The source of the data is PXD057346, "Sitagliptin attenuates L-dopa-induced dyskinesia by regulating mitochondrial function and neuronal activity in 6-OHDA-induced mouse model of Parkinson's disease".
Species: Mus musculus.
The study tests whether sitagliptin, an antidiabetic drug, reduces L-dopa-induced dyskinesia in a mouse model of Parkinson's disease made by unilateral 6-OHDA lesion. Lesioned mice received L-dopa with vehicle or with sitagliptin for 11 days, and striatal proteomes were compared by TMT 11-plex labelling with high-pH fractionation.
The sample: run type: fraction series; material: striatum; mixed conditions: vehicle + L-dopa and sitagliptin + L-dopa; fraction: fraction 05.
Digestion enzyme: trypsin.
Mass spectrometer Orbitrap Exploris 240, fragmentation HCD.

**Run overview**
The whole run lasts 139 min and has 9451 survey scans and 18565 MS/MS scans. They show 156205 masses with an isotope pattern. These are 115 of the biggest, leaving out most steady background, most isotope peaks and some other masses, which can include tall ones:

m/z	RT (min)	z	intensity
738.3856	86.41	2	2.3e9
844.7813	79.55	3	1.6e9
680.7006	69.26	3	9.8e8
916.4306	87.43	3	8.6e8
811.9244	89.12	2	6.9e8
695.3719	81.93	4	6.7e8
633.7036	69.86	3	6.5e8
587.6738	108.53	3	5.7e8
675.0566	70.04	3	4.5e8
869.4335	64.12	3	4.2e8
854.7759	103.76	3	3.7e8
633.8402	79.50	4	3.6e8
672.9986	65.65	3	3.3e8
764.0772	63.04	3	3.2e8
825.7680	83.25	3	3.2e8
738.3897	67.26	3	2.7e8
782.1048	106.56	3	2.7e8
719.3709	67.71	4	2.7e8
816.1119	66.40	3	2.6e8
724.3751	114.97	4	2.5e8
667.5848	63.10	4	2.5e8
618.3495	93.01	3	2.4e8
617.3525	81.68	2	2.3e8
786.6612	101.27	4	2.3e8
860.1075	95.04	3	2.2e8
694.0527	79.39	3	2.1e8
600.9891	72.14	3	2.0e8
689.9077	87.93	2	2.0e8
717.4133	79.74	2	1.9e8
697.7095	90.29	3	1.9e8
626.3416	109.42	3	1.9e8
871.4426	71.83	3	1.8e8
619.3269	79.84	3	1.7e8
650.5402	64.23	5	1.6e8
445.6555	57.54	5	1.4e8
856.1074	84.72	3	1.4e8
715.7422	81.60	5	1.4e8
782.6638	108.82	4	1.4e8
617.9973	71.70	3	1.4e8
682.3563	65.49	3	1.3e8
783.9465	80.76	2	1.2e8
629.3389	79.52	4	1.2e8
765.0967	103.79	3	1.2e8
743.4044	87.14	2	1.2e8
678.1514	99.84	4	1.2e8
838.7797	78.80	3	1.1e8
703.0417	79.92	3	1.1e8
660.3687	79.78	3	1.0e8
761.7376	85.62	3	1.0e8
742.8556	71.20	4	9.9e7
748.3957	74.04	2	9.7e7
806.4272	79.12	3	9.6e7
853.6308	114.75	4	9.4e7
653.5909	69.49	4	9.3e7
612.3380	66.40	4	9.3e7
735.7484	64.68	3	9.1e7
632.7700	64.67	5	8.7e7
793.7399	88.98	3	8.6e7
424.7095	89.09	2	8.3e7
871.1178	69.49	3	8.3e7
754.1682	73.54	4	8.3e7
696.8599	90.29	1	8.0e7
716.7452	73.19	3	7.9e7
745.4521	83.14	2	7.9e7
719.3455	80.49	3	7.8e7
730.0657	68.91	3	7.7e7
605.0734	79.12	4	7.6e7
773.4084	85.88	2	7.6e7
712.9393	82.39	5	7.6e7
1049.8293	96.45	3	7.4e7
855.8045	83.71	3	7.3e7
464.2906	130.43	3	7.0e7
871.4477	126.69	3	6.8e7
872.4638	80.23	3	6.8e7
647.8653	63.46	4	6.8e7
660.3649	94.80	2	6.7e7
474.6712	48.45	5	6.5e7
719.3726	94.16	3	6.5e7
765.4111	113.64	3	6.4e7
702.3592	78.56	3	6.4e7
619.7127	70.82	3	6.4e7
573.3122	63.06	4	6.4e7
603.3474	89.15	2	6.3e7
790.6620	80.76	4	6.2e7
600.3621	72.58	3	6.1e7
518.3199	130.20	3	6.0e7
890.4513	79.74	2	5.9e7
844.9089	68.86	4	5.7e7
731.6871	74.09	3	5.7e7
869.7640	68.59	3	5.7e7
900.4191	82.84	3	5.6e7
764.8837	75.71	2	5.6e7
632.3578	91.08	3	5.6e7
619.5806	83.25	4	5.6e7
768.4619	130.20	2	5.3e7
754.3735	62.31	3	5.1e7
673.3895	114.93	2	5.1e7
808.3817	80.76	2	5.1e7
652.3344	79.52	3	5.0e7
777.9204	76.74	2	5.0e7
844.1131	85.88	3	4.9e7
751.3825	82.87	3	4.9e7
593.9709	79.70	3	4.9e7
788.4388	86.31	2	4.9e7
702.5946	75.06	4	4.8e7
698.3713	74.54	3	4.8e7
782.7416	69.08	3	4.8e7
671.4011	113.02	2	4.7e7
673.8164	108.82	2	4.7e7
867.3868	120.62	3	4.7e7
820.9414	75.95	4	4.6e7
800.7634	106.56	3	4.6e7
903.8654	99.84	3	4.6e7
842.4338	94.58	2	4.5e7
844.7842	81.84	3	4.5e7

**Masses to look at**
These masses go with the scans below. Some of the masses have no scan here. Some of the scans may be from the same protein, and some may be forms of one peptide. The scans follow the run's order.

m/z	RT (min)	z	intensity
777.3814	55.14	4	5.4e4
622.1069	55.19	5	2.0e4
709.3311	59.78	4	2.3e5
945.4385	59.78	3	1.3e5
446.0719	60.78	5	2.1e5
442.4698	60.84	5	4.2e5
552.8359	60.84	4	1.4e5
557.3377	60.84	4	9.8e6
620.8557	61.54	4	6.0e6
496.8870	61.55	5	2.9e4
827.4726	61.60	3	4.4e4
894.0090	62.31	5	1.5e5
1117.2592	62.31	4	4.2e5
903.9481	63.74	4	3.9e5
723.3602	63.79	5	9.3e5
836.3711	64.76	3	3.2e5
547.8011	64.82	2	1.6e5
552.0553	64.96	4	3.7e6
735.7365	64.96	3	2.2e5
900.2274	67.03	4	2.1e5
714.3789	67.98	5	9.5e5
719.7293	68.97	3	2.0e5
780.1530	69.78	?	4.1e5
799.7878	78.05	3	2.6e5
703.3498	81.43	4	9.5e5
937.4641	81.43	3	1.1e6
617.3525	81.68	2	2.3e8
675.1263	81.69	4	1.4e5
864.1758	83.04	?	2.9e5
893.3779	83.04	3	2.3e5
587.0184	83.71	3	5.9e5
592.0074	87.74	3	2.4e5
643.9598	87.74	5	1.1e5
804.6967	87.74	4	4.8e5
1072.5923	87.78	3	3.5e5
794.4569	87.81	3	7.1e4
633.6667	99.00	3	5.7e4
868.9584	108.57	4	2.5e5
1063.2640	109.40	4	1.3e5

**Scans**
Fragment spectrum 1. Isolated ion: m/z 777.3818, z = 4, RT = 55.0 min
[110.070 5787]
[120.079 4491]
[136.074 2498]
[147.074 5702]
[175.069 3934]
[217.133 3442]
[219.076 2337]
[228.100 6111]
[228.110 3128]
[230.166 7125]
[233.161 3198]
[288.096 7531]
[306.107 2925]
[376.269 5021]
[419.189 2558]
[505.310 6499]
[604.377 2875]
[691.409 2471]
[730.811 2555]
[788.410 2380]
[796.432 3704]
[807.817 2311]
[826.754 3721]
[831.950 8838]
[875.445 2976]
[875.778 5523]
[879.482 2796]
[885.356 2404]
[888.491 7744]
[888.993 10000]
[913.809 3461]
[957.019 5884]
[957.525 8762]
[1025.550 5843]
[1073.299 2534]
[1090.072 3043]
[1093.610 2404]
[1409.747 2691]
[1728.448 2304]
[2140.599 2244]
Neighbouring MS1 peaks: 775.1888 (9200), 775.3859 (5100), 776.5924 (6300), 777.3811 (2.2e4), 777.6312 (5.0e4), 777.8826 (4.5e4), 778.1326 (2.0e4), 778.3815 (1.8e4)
Ranking:
1. SSMLFDTM[+15.9949]QHHLALNRDLTTSSVEK[+229.1629] 98%
Fragment matches:
110.070,imm H
120.079,imm F
147.074,a2
175.069,b2
219.076,internal SM
230.166,tag ion
288.096,b3-H2O
306.107,b3
376.269,y1
419.189,b4
505.310,y2
604.377,y3
691.409,y4
796.432,y12^2
831.950,y13^2
879.482,y6
888.491,y14^2
888.993,y14^2 M+1
957.019,y15^2
957.525,y15^2 M+1
1025.550,y16^2
1093.610,y8

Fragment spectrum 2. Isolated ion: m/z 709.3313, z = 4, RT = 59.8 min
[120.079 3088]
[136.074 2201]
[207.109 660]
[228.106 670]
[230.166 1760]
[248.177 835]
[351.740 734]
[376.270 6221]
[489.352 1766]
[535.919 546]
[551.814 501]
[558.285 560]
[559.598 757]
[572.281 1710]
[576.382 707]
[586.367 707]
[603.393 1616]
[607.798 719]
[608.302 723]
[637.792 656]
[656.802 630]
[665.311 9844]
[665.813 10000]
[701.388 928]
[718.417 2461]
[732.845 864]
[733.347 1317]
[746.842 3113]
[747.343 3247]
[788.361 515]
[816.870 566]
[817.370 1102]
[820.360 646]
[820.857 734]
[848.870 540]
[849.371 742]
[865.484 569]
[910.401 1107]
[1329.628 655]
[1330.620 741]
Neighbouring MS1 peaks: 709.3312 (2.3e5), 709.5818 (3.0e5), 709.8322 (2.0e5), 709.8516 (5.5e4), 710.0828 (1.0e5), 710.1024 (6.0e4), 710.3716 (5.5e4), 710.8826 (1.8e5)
Ranking:
1. [+229.1629]-ERWEQGQADYM[+15.9949]GADSFDNIK[+229.1629] 99%
Fragment matches:
120.079,imm F
136.074,imm Y
230.166,tag ion
376.270,y1
489.352,y2
572.281,b7^2
586.367,y3-NH3
603.393,y3
607.798,b8^2
608.302,b8^2 M+1
656.802,b9-NH3^2
665.311,b9^2
665.813,b9^2 M+1
701.388,b3
718.417,y4
746.842,b10^2
747.343,b10^2 M+1
820.360,b11^2
820.857,b11^2 M+1
848.870,b12^2
849.371,b12^2 M+1
865.484,y5
910.401,y14^2
1329.628,b9
1330.620,b9 M+1

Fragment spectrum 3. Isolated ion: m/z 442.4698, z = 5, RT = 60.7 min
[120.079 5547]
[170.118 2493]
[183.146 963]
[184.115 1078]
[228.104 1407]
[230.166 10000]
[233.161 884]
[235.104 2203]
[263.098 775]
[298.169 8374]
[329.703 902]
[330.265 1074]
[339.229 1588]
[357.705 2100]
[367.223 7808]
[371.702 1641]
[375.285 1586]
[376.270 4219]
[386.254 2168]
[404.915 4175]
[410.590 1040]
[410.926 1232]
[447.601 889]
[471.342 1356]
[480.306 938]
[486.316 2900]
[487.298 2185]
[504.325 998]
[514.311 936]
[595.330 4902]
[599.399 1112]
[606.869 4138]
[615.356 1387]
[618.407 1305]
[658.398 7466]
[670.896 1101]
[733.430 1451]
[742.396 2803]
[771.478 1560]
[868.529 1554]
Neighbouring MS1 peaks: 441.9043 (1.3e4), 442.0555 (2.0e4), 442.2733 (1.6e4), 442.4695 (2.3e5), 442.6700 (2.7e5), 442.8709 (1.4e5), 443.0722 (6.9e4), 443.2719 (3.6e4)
Ranking:
1. [+229.1629]-HLDFLK[+229.1629]QPLAT[-18.0106]QK[+229.1629] 90%
Fragment matches:
120.079,imm F
184.115,b1^2
230.166,tag ion
235.104,internal DF-CO
263.098,internal DF
298.169,b3^2
329.703,y4^2
339.229,a1
367.223,b1
371.702,b4^2
376.270,y1
404.915,b6^3
447.601,b7^3
471.342,internal LK[+229.1629]
480.306,b2
486.316,y2-H2O
487.298,y2-NH3
504.325,y2
595.330,b3
599.399,internal LK[+229.1629]Q
606.869,b6^2
618.407,internal FLK[+229.1629]
658.398,y4
670.896,b7^2
733.430,internal DFLK[+229.1629]
742.396,b4
771.478,y5
868.529,y6

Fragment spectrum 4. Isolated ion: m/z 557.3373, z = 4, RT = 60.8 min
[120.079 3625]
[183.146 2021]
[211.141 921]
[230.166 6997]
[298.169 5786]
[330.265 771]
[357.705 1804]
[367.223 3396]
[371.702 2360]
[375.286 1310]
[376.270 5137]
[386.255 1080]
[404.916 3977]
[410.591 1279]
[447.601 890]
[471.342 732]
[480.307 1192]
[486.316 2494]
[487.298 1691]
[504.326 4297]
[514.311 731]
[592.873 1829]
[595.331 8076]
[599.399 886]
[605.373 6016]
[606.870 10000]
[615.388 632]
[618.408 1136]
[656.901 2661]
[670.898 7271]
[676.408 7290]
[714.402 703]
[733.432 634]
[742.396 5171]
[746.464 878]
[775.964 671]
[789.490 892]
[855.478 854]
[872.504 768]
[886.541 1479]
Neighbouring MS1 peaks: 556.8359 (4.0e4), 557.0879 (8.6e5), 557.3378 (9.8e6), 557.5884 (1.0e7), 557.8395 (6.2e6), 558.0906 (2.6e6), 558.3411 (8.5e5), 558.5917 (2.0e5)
Relative to scan 3, the neutral mass is about 18.01 Da heavier. Recurring here: scan 3's b4, b4^2, b6^2, b6^3, b7^2, b7^3, y1 and y2. Moved by the same mass: that scan's y4 to 676.408, y5 to 789.490, y6 to 886.541.
Ranking:
1. [+229.1629]-HLDFLK[+229.1629]QPLATQK[+229.1629] 99%
Fragment matches:
120.079,imm F
183.146,internal PL-CO
211.141,internal PL
230.166,tag ion
298.169,b3^2
367.223,b1
371.702,b4^2
376.270,y1
404.916,b6^3
447.601,b7^3
471.342,internal LK[+229.1629]
480.307,b2
486.316,y2-H2O
487.298,y2-NH3
504.326,y2
595.331,b3
599.399,internal LK[+229.1629]Q
605.373,y3
606.870,b6^2
618.408,internal FLK[+229.1629]
670.898,b7^2
676.408,y4
714.402,a4
733.432,internal DFLK[+229.1629]
742.396,b4
746.464,internal FLK[+229.1629]Q
775.964,b9^2
789.490,y5
855.478,b5
886.541,y6

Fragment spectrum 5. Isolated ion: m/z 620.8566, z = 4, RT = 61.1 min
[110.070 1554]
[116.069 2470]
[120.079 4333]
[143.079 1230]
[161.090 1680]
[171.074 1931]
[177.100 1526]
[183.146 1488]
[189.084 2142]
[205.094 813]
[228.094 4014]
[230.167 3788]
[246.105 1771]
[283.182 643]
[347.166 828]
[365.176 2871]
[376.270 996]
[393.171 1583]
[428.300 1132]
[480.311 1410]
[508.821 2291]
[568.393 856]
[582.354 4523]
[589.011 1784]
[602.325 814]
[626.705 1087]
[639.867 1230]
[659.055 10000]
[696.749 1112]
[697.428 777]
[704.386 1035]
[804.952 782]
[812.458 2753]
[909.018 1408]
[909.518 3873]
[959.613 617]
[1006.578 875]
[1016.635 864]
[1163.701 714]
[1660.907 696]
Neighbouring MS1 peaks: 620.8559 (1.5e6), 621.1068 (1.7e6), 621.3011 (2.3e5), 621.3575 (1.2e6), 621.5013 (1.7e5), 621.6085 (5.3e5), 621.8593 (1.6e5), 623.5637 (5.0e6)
Ranking:
1. STGFIPIK[+229.1629]EDFGPEK[+229.1629]K[+229.1629] 99%
Fragment matches:
120.079,imm F
161.090,a2
171.074,b2-H2O
177.100,internal GF-CO
189.084,b2
205.094,internal GF
228.094,b3-H2O
230.167,tag ion
246.105,b3
365.176,a4
376.270,y1
393.171,b4
480.311,y4^2
508.821,y5^2
568.393,internal PIK[+229.1629]
582.354,y6^2
589.011,y9^3
602.325,internal K[+229.1629]ED
626.705,y10^3
639.867,y7^2
659.055,y11^3
696.749,y12^3
697.428,internal PIK[+229.1629]E
704.386,y8^2
812.458,internal PIK[+229.1629]ED
959.613,y4
1016.635,y5
1163.701,y6

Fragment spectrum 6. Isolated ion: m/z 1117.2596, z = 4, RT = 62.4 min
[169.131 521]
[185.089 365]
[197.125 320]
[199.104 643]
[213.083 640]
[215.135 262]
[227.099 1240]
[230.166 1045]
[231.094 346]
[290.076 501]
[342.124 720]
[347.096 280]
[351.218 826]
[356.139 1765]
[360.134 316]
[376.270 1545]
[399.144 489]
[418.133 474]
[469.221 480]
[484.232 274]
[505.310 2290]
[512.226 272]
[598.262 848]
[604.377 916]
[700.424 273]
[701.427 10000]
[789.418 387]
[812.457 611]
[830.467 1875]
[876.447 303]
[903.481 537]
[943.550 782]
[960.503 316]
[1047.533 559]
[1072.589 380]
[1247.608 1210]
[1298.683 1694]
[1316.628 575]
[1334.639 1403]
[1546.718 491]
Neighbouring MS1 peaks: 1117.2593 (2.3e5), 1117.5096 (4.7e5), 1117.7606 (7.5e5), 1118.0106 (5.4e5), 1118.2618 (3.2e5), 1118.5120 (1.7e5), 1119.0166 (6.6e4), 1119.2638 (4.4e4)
Ranking:
1. ETEVSK[+229.1629]GSAESPDEGITTTEGEGEC[+57.0215]EQTPEELEPVEK[+229.1629] 90%
Fragment matches:
169.131,internal PV-CO
185.089,internal SP
197.125,internal PV
199.104,internal TP
213.083,b2-H2O
215.135,internal IT
227.099,internal PE
230.166,tag ion
231.094,b2
290.076,internal EC[+57.0215]
342.124,b3-H2O
347.096,internal GEC[+57.0215]
351.218,y4^2
356.139,internal PEE
360.134,b3
376.270,y1
399.144,internal PDEG
418.133,internal C[+57.0215]EQ
469.221,internal PEEL
505.310,y2
512.226,internal PDEGI
598.262,internal PEELE
604.377,y3
701.427,y4
812.457,y5-H2O
830.467,y5
903.481,b6
943.550,y6
960.503,b7
1047.533,b8
1072.589,y7
1247.608,b10
1298.683,y9
1316.628,b11-H2O
1334.639,b11
1546.718,b13

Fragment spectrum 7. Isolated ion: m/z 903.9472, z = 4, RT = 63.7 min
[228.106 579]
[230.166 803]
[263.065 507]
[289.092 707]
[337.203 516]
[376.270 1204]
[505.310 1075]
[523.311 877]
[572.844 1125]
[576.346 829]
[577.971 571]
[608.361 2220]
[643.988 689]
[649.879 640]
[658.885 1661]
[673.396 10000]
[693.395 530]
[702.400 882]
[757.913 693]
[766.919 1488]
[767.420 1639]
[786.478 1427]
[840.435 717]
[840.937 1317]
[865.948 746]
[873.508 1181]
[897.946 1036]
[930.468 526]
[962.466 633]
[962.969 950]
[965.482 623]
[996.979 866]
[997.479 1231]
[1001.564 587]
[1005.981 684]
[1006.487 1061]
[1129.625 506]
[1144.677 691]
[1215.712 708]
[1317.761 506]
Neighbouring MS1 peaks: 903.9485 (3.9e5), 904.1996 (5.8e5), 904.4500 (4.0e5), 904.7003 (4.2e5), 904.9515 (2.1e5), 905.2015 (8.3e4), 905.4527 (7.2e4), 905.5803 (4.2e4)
Ranking:
1. [+229.1629]-K[+229.1629]VEETVATSEM[+15.9949]DESLEC[+57.0215]AGAQSLPAEK[+229.1629] 99%
Fragment matches:
230.166,tag ion
263.065,internal M[+15.9949]D
289.092,internal C[+57.0215]AG
337.203,y4^2
376.270,y1
505.310,y2
523.311,b5^2
572.844,b6^2
576.346,y3
608.361,b7^2
649.879,b8-H2O^2
658.885,b8^2
673.396,y4
693.395,b9-H2O^2
702.400,b9^2
757.913,b10-H2O^2
766.919,b10^2
767.420,b10^2 M+1
786.478,y5
840.435,b11^2
840.937,b11^2 M+1
873.508,y6
897.946,b12^2
962.466,b13^2
962.969,b13^2 M+1
996.979,b14-H2O^2
997.479,b14-NH3^2
1001.564,y7
1005.981,b14^2
1006.487,b14^2 M+1
1129.625,y9
1144.677,b6
1215.712,b7

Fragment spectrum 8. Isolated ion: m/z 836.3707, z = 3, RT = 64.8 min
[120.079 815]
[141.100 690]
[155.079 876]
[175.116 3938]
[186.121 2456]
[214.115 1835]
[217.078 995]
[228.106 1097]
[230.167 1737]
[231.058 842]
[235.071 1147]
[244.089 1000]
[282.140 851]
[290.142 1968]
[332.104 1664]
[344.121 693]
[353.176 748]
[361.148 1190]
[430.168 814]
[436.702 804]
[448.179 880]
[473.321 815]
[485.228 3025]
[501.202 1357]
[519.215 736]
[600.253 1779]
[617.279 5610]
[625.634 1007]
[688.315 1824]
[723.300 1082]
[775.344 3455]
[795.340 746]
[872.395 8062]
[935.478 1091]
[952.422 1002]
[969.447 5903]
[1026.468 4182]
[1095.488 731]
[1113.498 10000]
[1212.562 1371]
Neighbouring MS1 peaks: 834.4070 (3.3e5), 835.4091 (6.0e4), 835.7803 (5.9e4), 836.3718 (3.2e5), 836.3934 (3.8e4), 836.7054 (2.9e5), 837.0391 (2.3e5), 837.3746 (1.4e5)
Ranking:
1. NVM[+15.9949]SAFGLTDDQVSGPPSAPTEDR 99%
Fragment matches:
120.079,imm F
155.079,internal GP
175.116,y1
186.121,a2
214.115,b2
217.078,internal TD
231.058,internal DD
235.071,internal M[+15.9949]S
244.089,internal DQ
282.140,internal PPS
290.142,y2
332.104,internal TDD
344.121,b3-NH3
353.176,internal PPSA
361.148,b3
430.168,b4-H2O
436.702,y8^2
448.179,b4
485.228,y9^2
501.202,b5-H2O
519.215,b5
600.253,y5-NH3
617.279,y5
688.315,y6
723.300,b7
775.344,y7
872.395,y8
952.422,y9-NH3
969.447,y9
1026.468,y10
1095.488,y11-H2O
1113.498,y11
1212.562,y12

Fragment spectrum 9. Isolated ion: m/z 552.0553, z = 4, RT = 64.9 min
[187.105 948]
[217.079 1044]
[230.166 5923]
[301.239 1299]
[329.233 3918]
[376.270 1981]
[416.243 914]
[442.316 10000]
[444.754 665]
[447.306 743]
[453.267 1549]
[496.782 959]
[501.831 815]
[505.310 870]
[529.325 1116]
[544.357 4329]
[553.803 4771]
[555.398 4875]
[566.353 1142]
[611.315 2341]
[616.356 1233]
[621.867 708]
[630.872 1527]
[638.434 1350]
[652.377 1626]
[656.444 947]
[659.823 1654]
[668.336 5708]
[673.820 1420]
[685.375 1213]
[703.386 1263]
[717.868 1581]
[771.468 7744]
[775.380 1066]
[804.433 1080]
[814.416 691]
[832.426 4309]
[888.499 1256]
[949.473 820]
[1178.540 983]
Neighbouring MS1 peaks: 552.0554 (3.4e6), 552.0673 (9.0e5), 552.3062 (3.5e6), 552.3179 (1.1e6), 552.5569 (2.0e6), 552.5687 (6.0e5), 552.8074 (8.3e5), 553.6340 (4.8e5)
Ranking:
1. [+229.1629]-VLITDVNDNSPRFEK[+229.1629] 99%
Fragment matches:
217.079,internal TD
230.166,tag ion
301.239,a1
329.233,b1
376.270,y1
442.316,b2
444.754,y5-NH3^2
453.267,y5^2
496.782,y6^2
505.310,y2
553.803,y7^2
555.398,b3
611.315,y8^2
638.434,b4-H2O
652.377,y3
656.444,b4
659.823,y9-NH3^2
668.336,y9^2
717.868,y10^2
771.468,b5
775.380,y11^2
888.499,y5-NH3

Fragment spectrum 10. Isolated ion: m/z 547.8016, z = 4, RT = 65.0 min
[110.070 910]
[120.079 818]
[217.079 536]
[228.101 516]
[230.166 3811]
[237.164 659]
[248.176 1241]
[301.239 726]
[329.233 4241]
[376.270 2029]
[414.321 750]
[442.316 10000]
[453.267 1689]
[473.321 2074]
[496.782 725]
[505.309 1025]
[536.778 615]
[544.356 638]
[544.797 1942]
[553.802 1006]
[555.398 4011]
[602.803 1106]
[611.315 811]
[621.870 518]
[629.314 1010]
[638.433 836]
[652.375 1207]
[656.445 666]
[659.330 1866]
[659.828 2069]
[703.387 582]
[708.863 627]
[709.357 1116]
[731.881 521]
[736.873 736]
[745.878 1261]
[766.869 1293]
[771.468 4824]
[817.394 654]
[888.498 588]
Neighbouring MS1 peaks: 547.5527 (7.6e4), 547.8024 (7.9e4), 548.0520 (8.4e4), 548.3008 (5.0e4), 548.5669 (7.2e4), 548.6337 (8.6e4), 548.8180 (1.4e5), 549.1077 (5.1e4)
Ranking:
1. [+229.1629]-VLITDVN[-17.0265]DNSPRFEK[+229.1629] 35%
2. something else 65%
Fragment matches:
120.079,imm F
217.079,internal TD
230.166,tag ion
301.239,a1
329.233,b1
376.270,y1
414.321,a2
442.316,b2
453.267,y5^2
496.782,y6^2
505.309,y2
544.797,y7-H2O^2
553.802,y7^2
555.398,b3
602.803,y8-NH3^2
611.315,y8^2
638.433,b4-H2O
652.375,y3
656.445,b4
659.828,y9^2
709.357,y10^2
766.869,y11^2
771.468,b5
817.394,y12^2
888.498,y5-NH3

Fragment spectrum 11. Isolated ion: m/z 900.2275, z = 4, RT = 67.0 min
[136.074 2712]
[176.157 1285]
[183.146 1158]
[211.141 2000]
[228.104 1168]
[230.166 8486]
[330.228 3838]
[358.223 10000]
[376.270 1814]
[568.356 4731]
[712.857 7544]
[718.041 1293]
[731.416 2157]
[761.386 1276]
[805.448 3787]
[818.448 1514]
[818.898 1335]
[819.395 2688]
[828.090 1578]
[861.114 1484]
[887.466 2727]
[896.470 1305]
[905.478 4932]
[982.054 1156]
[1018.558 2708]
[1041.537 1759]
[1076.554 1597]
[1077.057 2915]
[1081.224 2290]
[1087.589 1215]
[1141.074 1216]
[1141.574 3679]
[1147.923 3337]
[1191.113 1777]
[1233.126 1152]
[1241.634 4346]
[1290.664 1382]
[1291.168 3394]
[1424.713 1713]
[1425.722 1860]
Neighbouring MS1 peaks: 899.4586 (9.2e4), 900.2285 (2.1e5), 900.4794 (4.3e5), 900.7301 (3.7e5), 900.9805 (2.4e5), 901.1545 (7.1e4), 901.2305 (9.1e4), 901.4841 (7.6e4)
Ranking:
1. [+229.1629]-QPLYSSIVTVEASK[+229.1629]PN[+0.9840]GQRYDSVNEK[+229.1629] 90%
Fragment matches:
136.074,imm Y
183.146,internal PL-CO
211.141,internal PL
230.166,tag ion
330.228,a1
358.223,b1
376.270,y1
568.356,b3
712.857,y10^2
718.041,y15^3
731.416,b4
805.448,y5
818.448,b5
818.898,y12^2
887.466,b6-H2O
905.478,b6
1018.558,b7
1076.554,y15^2
1077.057,y15^2 M+1
1087.589,b16^2
1141.074,y16^2
1290.664,y19^2
1291.168,y19^2 M+1
1424.713,y10
1425.722,y22-NH3^2

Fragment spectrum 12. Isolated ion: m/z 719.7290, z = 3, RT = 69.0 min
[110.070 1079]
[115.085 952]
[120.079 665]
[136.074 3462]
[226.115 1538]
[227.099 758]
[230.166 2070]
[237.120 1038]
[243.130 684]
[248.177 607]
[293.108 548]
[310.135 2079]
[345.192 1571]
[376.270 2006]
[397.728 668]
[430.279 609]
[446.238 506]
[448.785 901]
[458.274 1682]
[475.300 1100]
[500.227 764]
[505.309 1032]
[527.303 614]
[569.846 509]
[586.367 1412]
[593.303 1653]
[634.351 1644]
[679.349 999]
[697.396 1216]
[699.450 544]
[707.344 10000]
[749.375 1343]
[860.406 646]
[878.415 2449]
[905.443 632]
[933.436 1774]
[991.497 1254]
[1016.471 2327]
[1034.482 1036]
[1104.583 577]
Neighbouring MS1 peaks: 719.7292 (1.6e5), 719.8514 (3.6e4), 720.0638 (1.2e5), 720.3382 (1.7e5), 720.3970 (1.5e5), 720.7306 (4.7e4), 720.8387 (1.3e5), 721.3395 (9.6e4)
Ranking:
1. DIK[+229.1629]PQLELIEDEEK[+229.1629] 99%
Fragment matches:
230.166,tag ion
376.270,y1
397.728,b5-NH3^2
505.309,y2
527.303,b7^2
586.367,b3
634.351,y3
749.375,y4
860.406,y5-H2O
878.415,y5
991.497,y6
1104.583,y7

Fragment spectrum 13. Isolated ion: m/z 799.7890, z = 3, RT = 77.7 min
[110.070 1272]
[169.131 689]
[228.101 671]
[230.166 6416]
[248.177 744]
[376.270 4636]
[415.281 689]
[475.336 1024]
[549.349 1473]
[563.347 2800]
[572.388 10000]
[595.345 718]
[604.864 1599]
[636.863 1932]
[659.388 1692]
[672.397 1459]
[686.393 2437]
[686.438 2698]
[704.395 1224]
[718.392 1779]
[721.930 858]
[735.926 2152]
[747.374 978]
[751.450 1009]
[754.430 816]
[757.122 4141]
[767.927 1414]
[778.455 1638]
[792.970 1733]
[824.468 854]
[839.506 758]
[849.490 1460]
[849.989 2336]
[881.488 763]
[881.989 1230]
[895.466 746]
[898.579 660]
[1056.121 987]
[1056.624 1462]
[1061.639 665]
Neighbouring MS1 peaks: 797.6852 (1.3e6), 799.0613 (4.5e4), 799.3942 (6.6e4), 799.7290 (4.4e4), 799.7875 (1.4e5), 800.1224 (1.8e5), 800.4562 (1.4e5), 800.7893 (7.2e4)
Ranking:
1. [+229.1629]-M[+15.9949]GVGK[+229.1629]LEM[+15.9949]YVLNPVK[+229.1629] 99%
Fragment matches:
230.166,tag ion
376.270,y1
475.336,y2
572.388,y3
595.345,b7^2
778.455,precursor-CH4SO^3
898.579,y6
1061.639,y7

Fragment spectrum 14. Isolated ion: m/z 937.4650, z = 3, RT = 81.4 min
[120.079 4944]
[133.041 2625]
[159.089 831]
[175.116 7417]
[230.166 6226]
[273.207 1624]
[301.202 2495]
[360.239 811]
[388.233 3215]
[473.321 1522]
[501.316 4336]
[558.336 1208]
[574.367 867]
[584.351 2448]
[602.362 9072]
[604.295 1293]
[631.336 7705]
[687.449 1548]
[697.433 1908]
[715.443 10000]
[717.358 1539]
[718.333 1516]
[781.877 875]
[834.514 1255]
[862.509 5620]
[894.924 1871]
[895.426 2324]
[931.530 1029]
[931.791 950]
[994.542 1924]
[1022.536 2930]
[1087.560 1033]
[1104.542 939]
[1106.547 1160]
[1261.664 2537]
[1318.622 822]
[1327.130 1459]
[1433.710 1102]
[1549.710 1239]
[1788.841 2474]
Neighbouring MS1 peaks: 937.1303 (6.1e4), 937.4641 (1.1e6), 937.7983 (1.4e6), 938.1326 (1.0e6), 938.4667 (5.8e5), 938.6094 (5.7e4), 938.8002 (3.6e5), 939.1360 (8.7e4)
Ranking:
1. [+229.1629]-ASLTLFC[+57.0215]PEEGDWK[+229.1629]NSNLDR 99%
Fragment matches:
120.079,imm F
133.041,imm C(cam)
159.089,imm W
175.116,y1
230.166,tag ion
273.207,a1
301.202,b1
360.239,a2
388.233,b2
473.321,a3
501.316,b3
574.367,a4
584.351,b4-H2O
602.362,b4
604.295,y5
631.336,y8^2
687.449,a5
697.433,b5-H2O
715.443,b5
717.358,y10^2
718.333,y6
781.877,y11^2
834.514,a6
862.509,b6
894.924,y13^2
895.426,y13^2 M+1
931.791,precursor-NH3^3
994.542,a7
1022.536,b7
1261.664,y8
1433.710,y10
1549.710,b12
1788.841,y13

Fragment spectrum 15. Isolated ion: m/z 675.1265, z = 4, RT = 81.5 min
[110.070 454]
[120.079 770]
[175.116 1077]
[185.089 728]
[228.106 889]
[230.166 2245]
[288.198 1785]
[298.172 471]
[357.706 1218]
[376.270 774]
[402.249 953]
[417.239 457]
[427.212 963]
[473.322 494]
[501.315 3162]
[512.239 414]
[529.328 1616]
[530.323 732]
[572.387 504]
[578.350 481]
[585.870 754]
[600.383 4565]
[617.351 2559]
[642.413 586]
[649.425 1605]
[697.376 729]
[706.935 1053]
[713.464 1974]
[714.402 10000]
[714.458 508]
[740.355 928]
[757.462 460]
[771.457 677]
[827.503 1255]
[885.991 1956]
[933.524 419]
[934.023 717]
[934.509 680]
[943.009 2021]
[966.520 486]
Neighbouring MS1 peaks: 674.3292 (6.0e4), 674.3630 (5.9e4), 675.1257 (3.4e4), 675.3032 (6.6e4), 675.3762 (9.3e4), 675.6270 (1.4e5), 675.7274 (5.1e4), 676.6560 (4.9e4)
Ranking:
1. [+229.1629]-ATVVLNIK[+229.1629]DENDNVPSIEIR 99%
Fragment matches:
175.116,y1
185.089,internal PS
230.166,tag ion
288.198,y2
298.172,internal PSI
357.706,y6^2
402.249,b2
417.239,y3
427.212,internal PSIE
473.322,a3
501.315,b3
530.323,y4
572.387,a4
600.383,b4
617.351,y5
649.425,b8^2
697.376,y6-NH3
706.935,b9^2
713.464,b5
714.402,y6
771.457,b10^2
827.503,b6
885.991,b12^2
943.009,b13^2

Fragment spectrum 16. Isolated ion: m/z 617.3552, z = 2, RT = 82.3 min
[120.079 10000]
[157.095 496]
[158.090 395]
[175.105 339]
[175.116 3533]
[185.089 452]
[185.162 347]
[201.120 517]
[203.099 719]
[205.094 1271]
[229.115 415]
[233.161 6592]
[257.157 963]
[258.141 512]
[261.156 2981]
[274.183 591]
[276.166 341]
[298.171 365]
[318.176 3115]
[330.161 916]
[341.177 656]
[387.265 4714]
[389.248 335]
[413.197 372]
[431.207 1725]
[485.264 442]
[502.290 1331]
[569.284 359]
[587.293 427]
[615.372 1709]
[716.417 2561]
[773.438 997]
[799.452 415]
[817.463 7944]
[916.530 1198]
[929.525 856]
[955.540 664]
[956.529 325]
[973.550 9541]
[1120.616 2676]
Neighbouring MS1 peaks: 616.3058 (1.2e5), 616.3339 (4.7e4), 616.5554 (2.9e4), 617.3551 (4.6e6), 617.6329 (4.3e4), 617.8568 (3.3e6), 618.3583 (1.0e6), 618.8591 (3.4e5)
Ranking: no confident match

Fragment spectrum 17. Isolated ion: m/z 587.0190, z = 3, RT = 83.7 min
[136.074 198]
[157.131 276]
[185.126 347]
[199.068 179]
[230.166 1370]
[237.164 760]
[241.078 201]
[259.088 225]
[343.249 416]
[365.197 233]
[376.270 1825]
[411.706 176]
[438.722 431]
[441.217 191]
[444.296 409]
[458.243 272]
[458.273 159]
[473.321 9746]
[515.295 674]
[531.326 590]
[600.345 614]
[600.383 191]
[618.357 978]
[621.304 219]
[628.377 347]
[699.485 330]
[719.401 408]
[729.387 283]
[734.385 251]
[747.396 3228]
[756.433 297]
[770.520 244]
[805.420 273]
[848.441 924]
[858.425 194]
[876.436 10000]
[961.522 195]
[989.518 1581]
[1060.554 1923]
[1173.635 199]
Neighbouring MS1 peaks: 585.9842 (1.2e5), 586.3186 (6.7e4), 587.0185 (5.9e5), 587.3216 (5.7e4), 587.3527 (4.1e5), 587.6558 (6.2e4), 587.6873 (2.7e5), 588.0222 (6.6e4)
Ranking:
1. [+229.1629]-LTSSEEIALLPK[+229.1629] 99%
Fragment matches:
157.131,internal IA-CO
185.126,internal IA
230.166,tag ion
237.164,y2^2
241.078,internal EE-H2O
259.088,internal EE
343.249,b1
376.270,y1
444.296,b2
473.321,y2
531.326,b3
600.345,b4-H2O
618.357,b4
699.485,y4
719.401,a5
729.387,b5-H2O
747.396,b5
770.520,y5
848.441,a6
858.425,b6-H2O
876.436,b6
961.522,a7
989.518,b7
1060.554,b8
1173.635,b9

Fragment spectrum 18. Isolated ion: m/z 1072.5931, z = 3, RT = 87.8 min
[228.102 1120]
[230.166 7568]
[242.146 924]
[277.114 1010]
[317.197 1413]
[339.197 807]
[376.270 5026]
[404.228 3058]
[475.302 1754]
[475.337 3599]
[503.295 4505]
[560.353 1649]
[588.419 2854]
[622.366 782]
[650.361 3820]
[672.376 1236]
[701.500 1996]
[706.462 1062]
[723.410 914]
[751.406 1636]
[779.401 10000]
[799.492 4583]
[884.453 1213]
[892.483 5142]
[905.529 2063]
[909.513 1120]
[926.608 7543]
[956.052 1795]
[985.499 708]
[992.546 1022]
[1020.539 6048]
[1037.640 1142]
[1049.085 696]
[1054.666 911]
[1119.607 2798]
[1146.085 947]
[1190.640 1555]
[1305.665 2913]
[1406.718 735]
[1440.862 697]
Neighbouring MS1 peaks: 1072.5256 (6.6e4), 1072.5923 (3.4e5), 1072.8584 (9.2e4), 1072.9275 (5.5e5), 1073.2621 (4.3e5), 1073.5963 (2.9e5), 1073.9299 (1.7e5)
Ranking:
1. [+229.1629]-SSVFELQVADTPDGEK[+229.1629]QPQLIVK[+229.1629] 99%
Fragment matches:
230.166,tag ion
242.146,internal LQ
277.114,internal FE
317.197,b1
339.197,internal PQL
376.270,y1
404.228,b2
475.302,a3
475.337,y2
503.295,b3
588.419,y3
622.366,a4
650.361,b4
672.376,internal GEK[+229.1629]Q
701.500,y4
706.462,y8^2
751.406,a5
779.401,b5
799.492,y10^2
884.453,internal PDGEK[+229.1629]Q
892.483,b6
905.529,y12^2
926.608,y6
956.052,y13^2
992.546,a7
1020.539,b7
1037.640,y7-NH3
1049.085,y15^2
1054.666,y7
1119.607,b8
1190.640,b9
1305.665,b10
1406.718,b11

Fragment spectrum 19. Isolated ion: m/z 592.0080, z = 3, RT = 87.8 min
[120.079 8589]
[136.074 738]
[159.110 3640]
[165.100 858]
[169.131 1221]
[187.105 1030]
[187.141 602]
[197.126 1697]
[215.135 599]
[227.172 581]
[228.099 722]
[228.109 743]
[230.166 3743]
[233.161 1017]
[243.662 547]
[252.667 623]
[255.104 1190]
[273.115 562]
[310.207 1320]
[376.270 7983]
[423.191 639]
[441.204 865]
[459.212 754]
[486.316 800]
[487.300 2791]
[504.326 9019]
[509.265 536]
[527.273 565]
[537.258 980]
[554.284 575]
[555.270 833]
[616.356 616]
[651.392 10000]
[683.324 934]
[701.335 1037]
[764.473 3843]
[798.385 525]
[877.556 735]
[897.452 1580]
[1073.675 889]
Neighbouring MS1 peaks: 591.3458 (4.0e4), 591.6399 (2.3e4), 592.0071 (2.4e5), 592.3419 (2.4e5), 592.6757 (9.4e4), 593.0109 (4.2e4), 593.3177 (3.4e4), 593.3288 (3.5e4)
Ranking:
1. SVGNTIEPVILFQK[+229.1629] 99%
Fragment matches:
120.079,imm F
159.110,a2
169.131,internal PV-CO
187.105,b2
187.141,internal TI-CO
197.126,internal PV
215.135,internal TI
227.172,internal IL
230.166,tag ion
252.667,y2^2
255.104,internal GNT-H2O
273.115,internal GNT
310.207,internal PVI
376.270,y1
441.204,b5-H2O
459.212,b5
486.316,y2-H2O
487.300,y2-NH3
504.326,y2
554.284,b6-H2O
555.270,b6-NH3
651.392,y3
683.324,b7-H2O
701.335,b7
764.473,y4
798.385,b8
877.556,y5
897.452,b9
1073.675,y7

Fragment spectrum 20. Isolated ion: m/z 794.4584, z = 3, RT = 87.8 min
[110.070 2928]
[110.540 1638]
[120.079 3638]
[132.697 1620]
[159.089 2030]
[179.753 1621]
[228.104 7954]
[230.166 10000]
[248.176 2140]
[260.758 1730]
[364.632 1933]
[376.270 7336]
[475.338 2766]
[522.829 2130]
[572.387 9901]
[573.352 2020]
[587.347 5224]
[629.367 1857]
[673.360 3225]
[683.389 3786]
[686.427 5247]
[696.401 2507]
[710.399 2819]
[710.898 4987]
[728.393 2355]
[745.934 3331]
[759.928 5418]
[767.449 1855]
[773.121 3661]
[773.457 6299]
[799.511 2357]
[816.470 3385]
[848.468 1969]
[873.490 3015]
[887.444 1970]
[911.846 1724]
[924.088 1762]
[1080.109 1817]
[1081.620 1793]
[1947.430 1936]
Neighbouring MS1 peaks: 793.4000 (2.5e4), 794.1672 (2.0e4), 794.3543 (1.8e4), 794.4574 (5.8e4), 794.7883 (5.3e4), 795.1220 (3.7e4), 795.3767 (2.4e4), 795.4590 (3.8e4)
Compared with scan 13, this peptide measures about 15.99 Da lighter. Recurring here: that scan's y1, y2 and y3. Shifted by that mass, divided by the ion's charge: that scan's b7^2 to 587.347.
Ranking:
1. [+229.1629]-MGVGK[+229.1629]LEM[+15.9949]YVLNPVK[+229.1629] 99%
Fragment matches:
230.166,tag ion
376.270,y1
475.338,y2
522.829,b6^2
572.387,y3
587.347,b7^2
686.427,y4
773.121,precursor-CH4SO^3
773.457,precursor-CH4SO^3 M+1
799.511,y5
848.468,b11^2

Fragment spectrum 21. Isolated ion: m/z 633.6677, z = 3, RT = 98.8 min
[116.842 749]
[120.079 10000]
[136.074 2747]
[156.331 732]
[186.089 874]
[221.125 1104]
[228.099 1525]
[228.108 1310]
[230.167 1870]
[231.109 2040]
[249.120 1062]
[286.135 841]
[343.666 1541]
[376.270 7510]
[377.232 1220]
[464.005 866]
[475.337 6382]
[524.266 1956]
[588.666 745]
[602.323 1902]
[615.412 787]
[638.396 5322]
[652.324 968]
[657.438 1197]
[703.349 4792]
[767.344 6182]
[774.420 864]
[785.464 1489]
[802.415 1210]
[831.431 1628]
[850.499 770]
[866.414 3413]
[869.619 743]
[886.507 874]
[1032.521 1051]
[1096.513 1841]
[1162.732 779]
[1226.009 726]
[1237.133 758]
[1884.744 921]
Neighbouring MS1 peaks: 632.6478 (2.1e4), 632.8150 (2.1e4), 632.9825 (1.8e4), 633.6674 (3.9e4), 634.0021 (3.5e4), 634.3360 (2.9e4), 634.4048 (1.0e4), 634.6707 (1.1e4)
Ranking:
1. [+229.1629]-FM[+15.9949]QDVFTFYVK[+229.1629] 99%
Fragment matches:
120.079,imm F
136.074,imm Y
221.125,internal FT-CO
230.167,tag ion
231.109,internal FT-H2O
249.120,internal FT
376.270,y1
377.232,b1
475.337,y2
524.266,b2
638.396,y3
652.324,b3
703.349,b4-CH4SO
767.344,b4
785.464,y4
802.415,b5-CH4SO
866.414,b5
886.507,y5
1096.513,b7-H2O

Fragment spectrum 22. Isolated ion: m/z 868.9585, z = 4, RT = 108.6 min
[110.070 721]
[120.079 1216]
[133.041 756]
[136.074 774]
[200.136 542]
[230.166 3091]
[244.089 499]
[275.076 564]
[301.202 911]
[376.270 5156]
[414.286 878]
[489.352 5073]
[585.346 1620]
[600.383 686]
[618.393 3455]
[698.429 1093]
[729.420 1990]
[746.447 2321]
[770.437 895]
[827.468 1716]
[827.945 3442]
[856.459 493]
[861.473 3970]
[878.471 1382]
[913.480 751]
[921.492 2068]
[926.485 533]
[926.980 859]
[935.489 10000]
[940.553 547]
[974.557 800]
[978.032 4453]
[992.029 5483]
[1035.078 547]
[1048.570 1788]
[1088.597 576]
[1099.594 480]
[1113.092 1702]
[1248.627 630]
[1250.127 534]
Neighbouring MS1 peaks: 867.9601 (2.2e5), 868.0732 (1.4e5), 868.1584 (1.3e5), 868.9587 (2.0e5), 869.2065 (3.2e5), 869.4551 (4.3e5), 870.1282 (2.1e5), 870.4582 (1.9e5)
Ranking:
1. [+229.1629]-AIGNIELGIRSWDTNLIEC[+57.0215]NLDQELK[+229.1629] 99%
Fragment matches:
133.041,imm C(cam)
230.166,tag ion
244.089,internal DQ
275.076,internal C[+57.0215]N
301.202,b1
376.270,y1
414.286,b2
489.352,y2
585.346,b4
600.383,y3-H2O
618.393,y3
698.429,b5
729.420,y4-NH3
746.447,y4
770.437,b12^2
827.468,b6
827.945,b13^2
861.473,y5
878.471,b14^2
926.485,b15-H2O^2
926.980,b15-NH3^2
935.489,b15^2
940.553,b7
974.557,y6
992.029,b16^2
1048.570,b17^2
1088.597,y7
1113.092,b18^2
1248.627,y8
1250.127,b20^2

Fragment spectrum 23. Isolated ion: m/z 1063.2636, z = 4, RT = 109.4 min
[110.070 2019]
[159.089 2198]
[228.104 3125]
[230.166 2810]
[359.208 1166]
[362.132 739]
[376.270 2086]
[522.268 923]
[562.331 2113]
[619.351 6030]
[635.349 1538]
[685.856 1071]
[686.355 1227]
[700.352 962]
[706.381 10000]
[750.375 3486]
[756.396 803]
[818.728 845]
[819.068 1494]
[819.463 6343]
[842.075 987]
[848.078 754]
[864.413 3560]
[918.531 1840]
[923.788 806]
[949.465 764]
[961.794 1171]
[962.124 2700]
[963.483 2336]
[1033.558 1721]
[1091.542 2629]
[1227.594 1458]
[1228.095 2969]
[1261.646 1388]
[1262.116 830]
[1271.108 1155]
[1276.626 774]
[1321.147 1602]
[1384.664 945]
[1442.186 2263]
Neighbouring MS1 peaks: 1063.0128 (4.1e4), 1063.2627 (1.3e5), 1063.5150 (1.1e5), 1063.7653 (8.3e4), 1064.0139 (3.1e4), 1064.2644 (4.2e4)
Ranking:
1. [+229.1629]-EYLDNVQLGHILEREGGWDSVQDWM[+15.9949]DVLSGGEK[+229.1629] picked at isotope +1 75%
2. [+229.1629]-EYLDNVQLGHILEREGGWDSVQDW[+15.9949]MDVLSGGEK[+229.1629] picked at isotope +1 25%
Same sequence; the site is what is uncertain.
Fragment matches for the first candidate:
110.070,imm H
159.089,imm W
230.166,tag ion
359.208,b1
362.132,internal M[+15.9949]DV
376.270,y1
522.268,b2
562.331,y3
619.351,y4
635.349,b3
706.381,y5
750.375,b4
756.396,b11^2
818.728,b19^3
819.068,b19^3 M+1
819.463,y6
864.413,b5
918.531,y7
961.794,b23^3
962.124,b23^3 M+1
963.483,b6
1033.558,y8
1091.542,b7
1227.594,b19^2
1228.095,b19^2 M+1
1261.646,b9
1262.116,b20-H2O^2
1271.108,b20^2
1384.664,b22^2
1442.186,b23^2

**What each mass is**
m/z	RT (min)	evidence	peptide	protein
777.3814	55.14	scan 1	SSMLFDTM[+15.9949]QHHLALNRDLTTSSVEK[+229.1629]	Map1b
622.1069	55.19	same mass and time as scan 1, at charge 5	SSMLFDTM[+15.9949]QHHLALNRDLTTSSVEK[+229.1629]	Map1b
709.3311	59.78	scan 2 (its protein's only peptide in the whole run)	[+229.1629]-ERWEQGQADYM[+15.9949]GADSFDNIK[+229.1629]	Gyg1 (rests on one peptide)
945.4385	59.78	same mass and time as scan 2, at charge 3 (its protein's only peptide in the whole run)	[+229.1629]-ERWEQGQADYM[+15.9949]GADSFDNIK[+229.1629]	Gyg1 (rests on one peptide)
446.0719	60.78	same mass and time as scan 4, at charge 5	[+229.1629]-HLDFLK[+229.1629]QPLATQK[+229.1629]	Map1b
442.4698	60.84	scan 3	[+229.1629]-HLDFLK[+229.1629]QPLAT[-18.0106]QK[+229.1629]	Map1b
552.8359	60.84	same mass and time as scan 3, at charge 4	[+229.1629]-HLDFLK[+229.1629]QPLAT[-18.0106]QK[+229.1629]	Map1b
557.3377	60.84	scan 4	[+229.1629]-HLDFLK[+229.1629]QPLATQK[+229.1629]	Map1b
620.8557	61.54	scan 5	STGFIPIK[+229.1629]EDFGPEK[+229.1629]K[+229.1629]	Map1b
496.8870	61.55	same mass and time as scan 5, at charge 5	STGFIPIK[+229.1629]EDFGPEK[+229.1629]K[+229.1629]	Map1b
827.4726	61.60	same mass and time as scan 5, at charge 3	STGFIPIK[+229.1629]EDFGPEK[+229.1629]K[+229.1629]	Map1b
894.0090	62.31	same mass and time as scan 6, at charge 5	ETEVSK[+229.1629]GSAESPDEGITTTEGEGEC[+57.0215]EQTPEELEPVEK[+229.1629]	Map1b
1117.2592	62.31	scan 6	ETEVSK[+229.1629]GSAESPDEGITTTEGEGEC[+57.0215]EQTPEELEPVEK[+229.1629]	Map1b
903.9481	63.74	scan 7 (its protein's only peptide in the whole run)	[+229.1629]-K[+229.1629]VEETVATSEM[+15.9949]DESLEC[+57.0215]AGAQSLPAEK[+229.1629]	Akap12 (rests on one peptide)
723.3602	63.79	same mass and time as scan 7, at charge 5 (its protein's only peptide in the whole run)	[+229.1629]-K[+229.1629]VEETVATSEM[+15.9949]DESLEC[+57.0215]AGAQSLPAEK[+229.1629]	Akap12 (rests on one peptide)
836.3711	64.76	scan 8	NVM[+15.9949]SAFGLTDDQVSGPPSAPTEDR	Tfg
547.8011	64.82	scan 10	[+229.1629]-VLITDVN[-17.0265]DNSPRFEK[+229.1629] (only a guess)	Pcdh7, if the peptide is right
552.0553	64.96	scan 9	[+229.1629]-VLITDVNDNSPRFEK[+229.1629]	Pcdh7
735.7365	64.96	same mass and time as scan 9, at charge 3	[+229.1629]-VLITDVNDNSPRFEK[+229.1629]	Pcdh7
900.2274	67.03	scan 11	[+229.1629]-QPLYSSIVTVEASK[+229.1629]PN[+0.9840]GQRYDSVNEK[+229.1629]	Pcdh7
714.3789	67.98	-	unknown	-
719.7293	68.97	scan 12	DIK[+229.1629]PQLELIEDEEK[+229.1629]	Map1b
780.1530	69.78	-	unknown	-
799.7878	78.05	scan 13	[+229.1629]-M[+15.9949]GVGK[+229.1629]LEM[+15.9949]YVLNPVK[+229.1629]	Map1b
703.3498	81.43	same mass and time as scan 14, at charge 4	[+229.1629]-ASLTLFC[+57.0215]PEEGDWK[+229.1629]NSNLDR	Map1b
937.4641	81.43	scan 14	[+229.1629]-ASLTLFC[+57.0215]PEEGDWK[+229.1629]NSNLDR	Map1b
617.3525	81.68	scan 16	unknown	-
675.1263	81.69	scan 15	[+229.1629]-ATVVLNIK[+229.1629]DENDNVPSIEIR	Pcdh7
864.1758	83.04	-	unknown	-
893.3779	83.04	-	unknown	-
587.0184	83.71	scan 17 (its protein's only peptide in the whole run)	[+229.1629]-LTSSEEIALLPK[+229.1629]	Mthfs (rests on one peptide)
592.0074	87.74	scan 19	SVGNTIEPVILFQK[+229.1629]	Map1b
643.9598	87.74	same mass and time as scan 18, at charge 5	[+229.1629]-SSVFELQVADTPDGEK[+229.1629]QPQLIVK[+229.1629]	Pcdh7
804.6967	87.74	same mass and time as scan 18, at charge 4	[+229.1629]-SSVFELQVADTPDGEK[+229.1629]QPQLIVK[+229.1629]	Pcdh7
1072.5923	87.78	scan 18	[+229.1629]-SSVFELQVADTPDGEK[+229.1629]QPQLIVK[+229.1629]	Pcdh7
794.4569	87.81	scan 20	[+229.1629]-MGVGK[+229.1629]LEM[+15.9949]YVLNPVK[+229.1629]	Map1b
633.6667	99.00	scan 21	[+229.1629]-FM[+15.9949]QDVFTFYVK[+229.1629]	Pcdh7
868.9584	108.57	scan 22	[+229.1629]-AIGNIELGIRSWDTNLIEC[+57.0215]NLDQELK[+229.1629]	Map1b
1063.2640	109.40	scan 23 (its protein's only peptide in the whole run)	[+229.1629]-EYLDNVQLGHILEREGGWDSVQDWM[+15.9949]DVLSGGEK[+229.1629] picked at isotope +1 (site uncertain)	Abcd3 (rests on one peptide)

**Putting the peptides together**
- Scans 1, 3, 4, 5, 6, 12, 13, 14, 19, 20 and 22: 9 peptides of Microtubule-associated protein 1B (Map1b, P14873). These scans cover residues 55-80, 184-203, 401-429, 507-519, 850-863, 878-914, 1457-1472 and 1830-1854 of its 2464 residues.
- Scans 9, 11, 15, 18 and 21: 5 peptides of Protocadherin 7 (Pcdh7, A0A0A6YY83). These scans cover residues 241-263, 296-310, 399-418, 639-649 and 945-970 of its 1255 residues. Scan 10 may belong here too.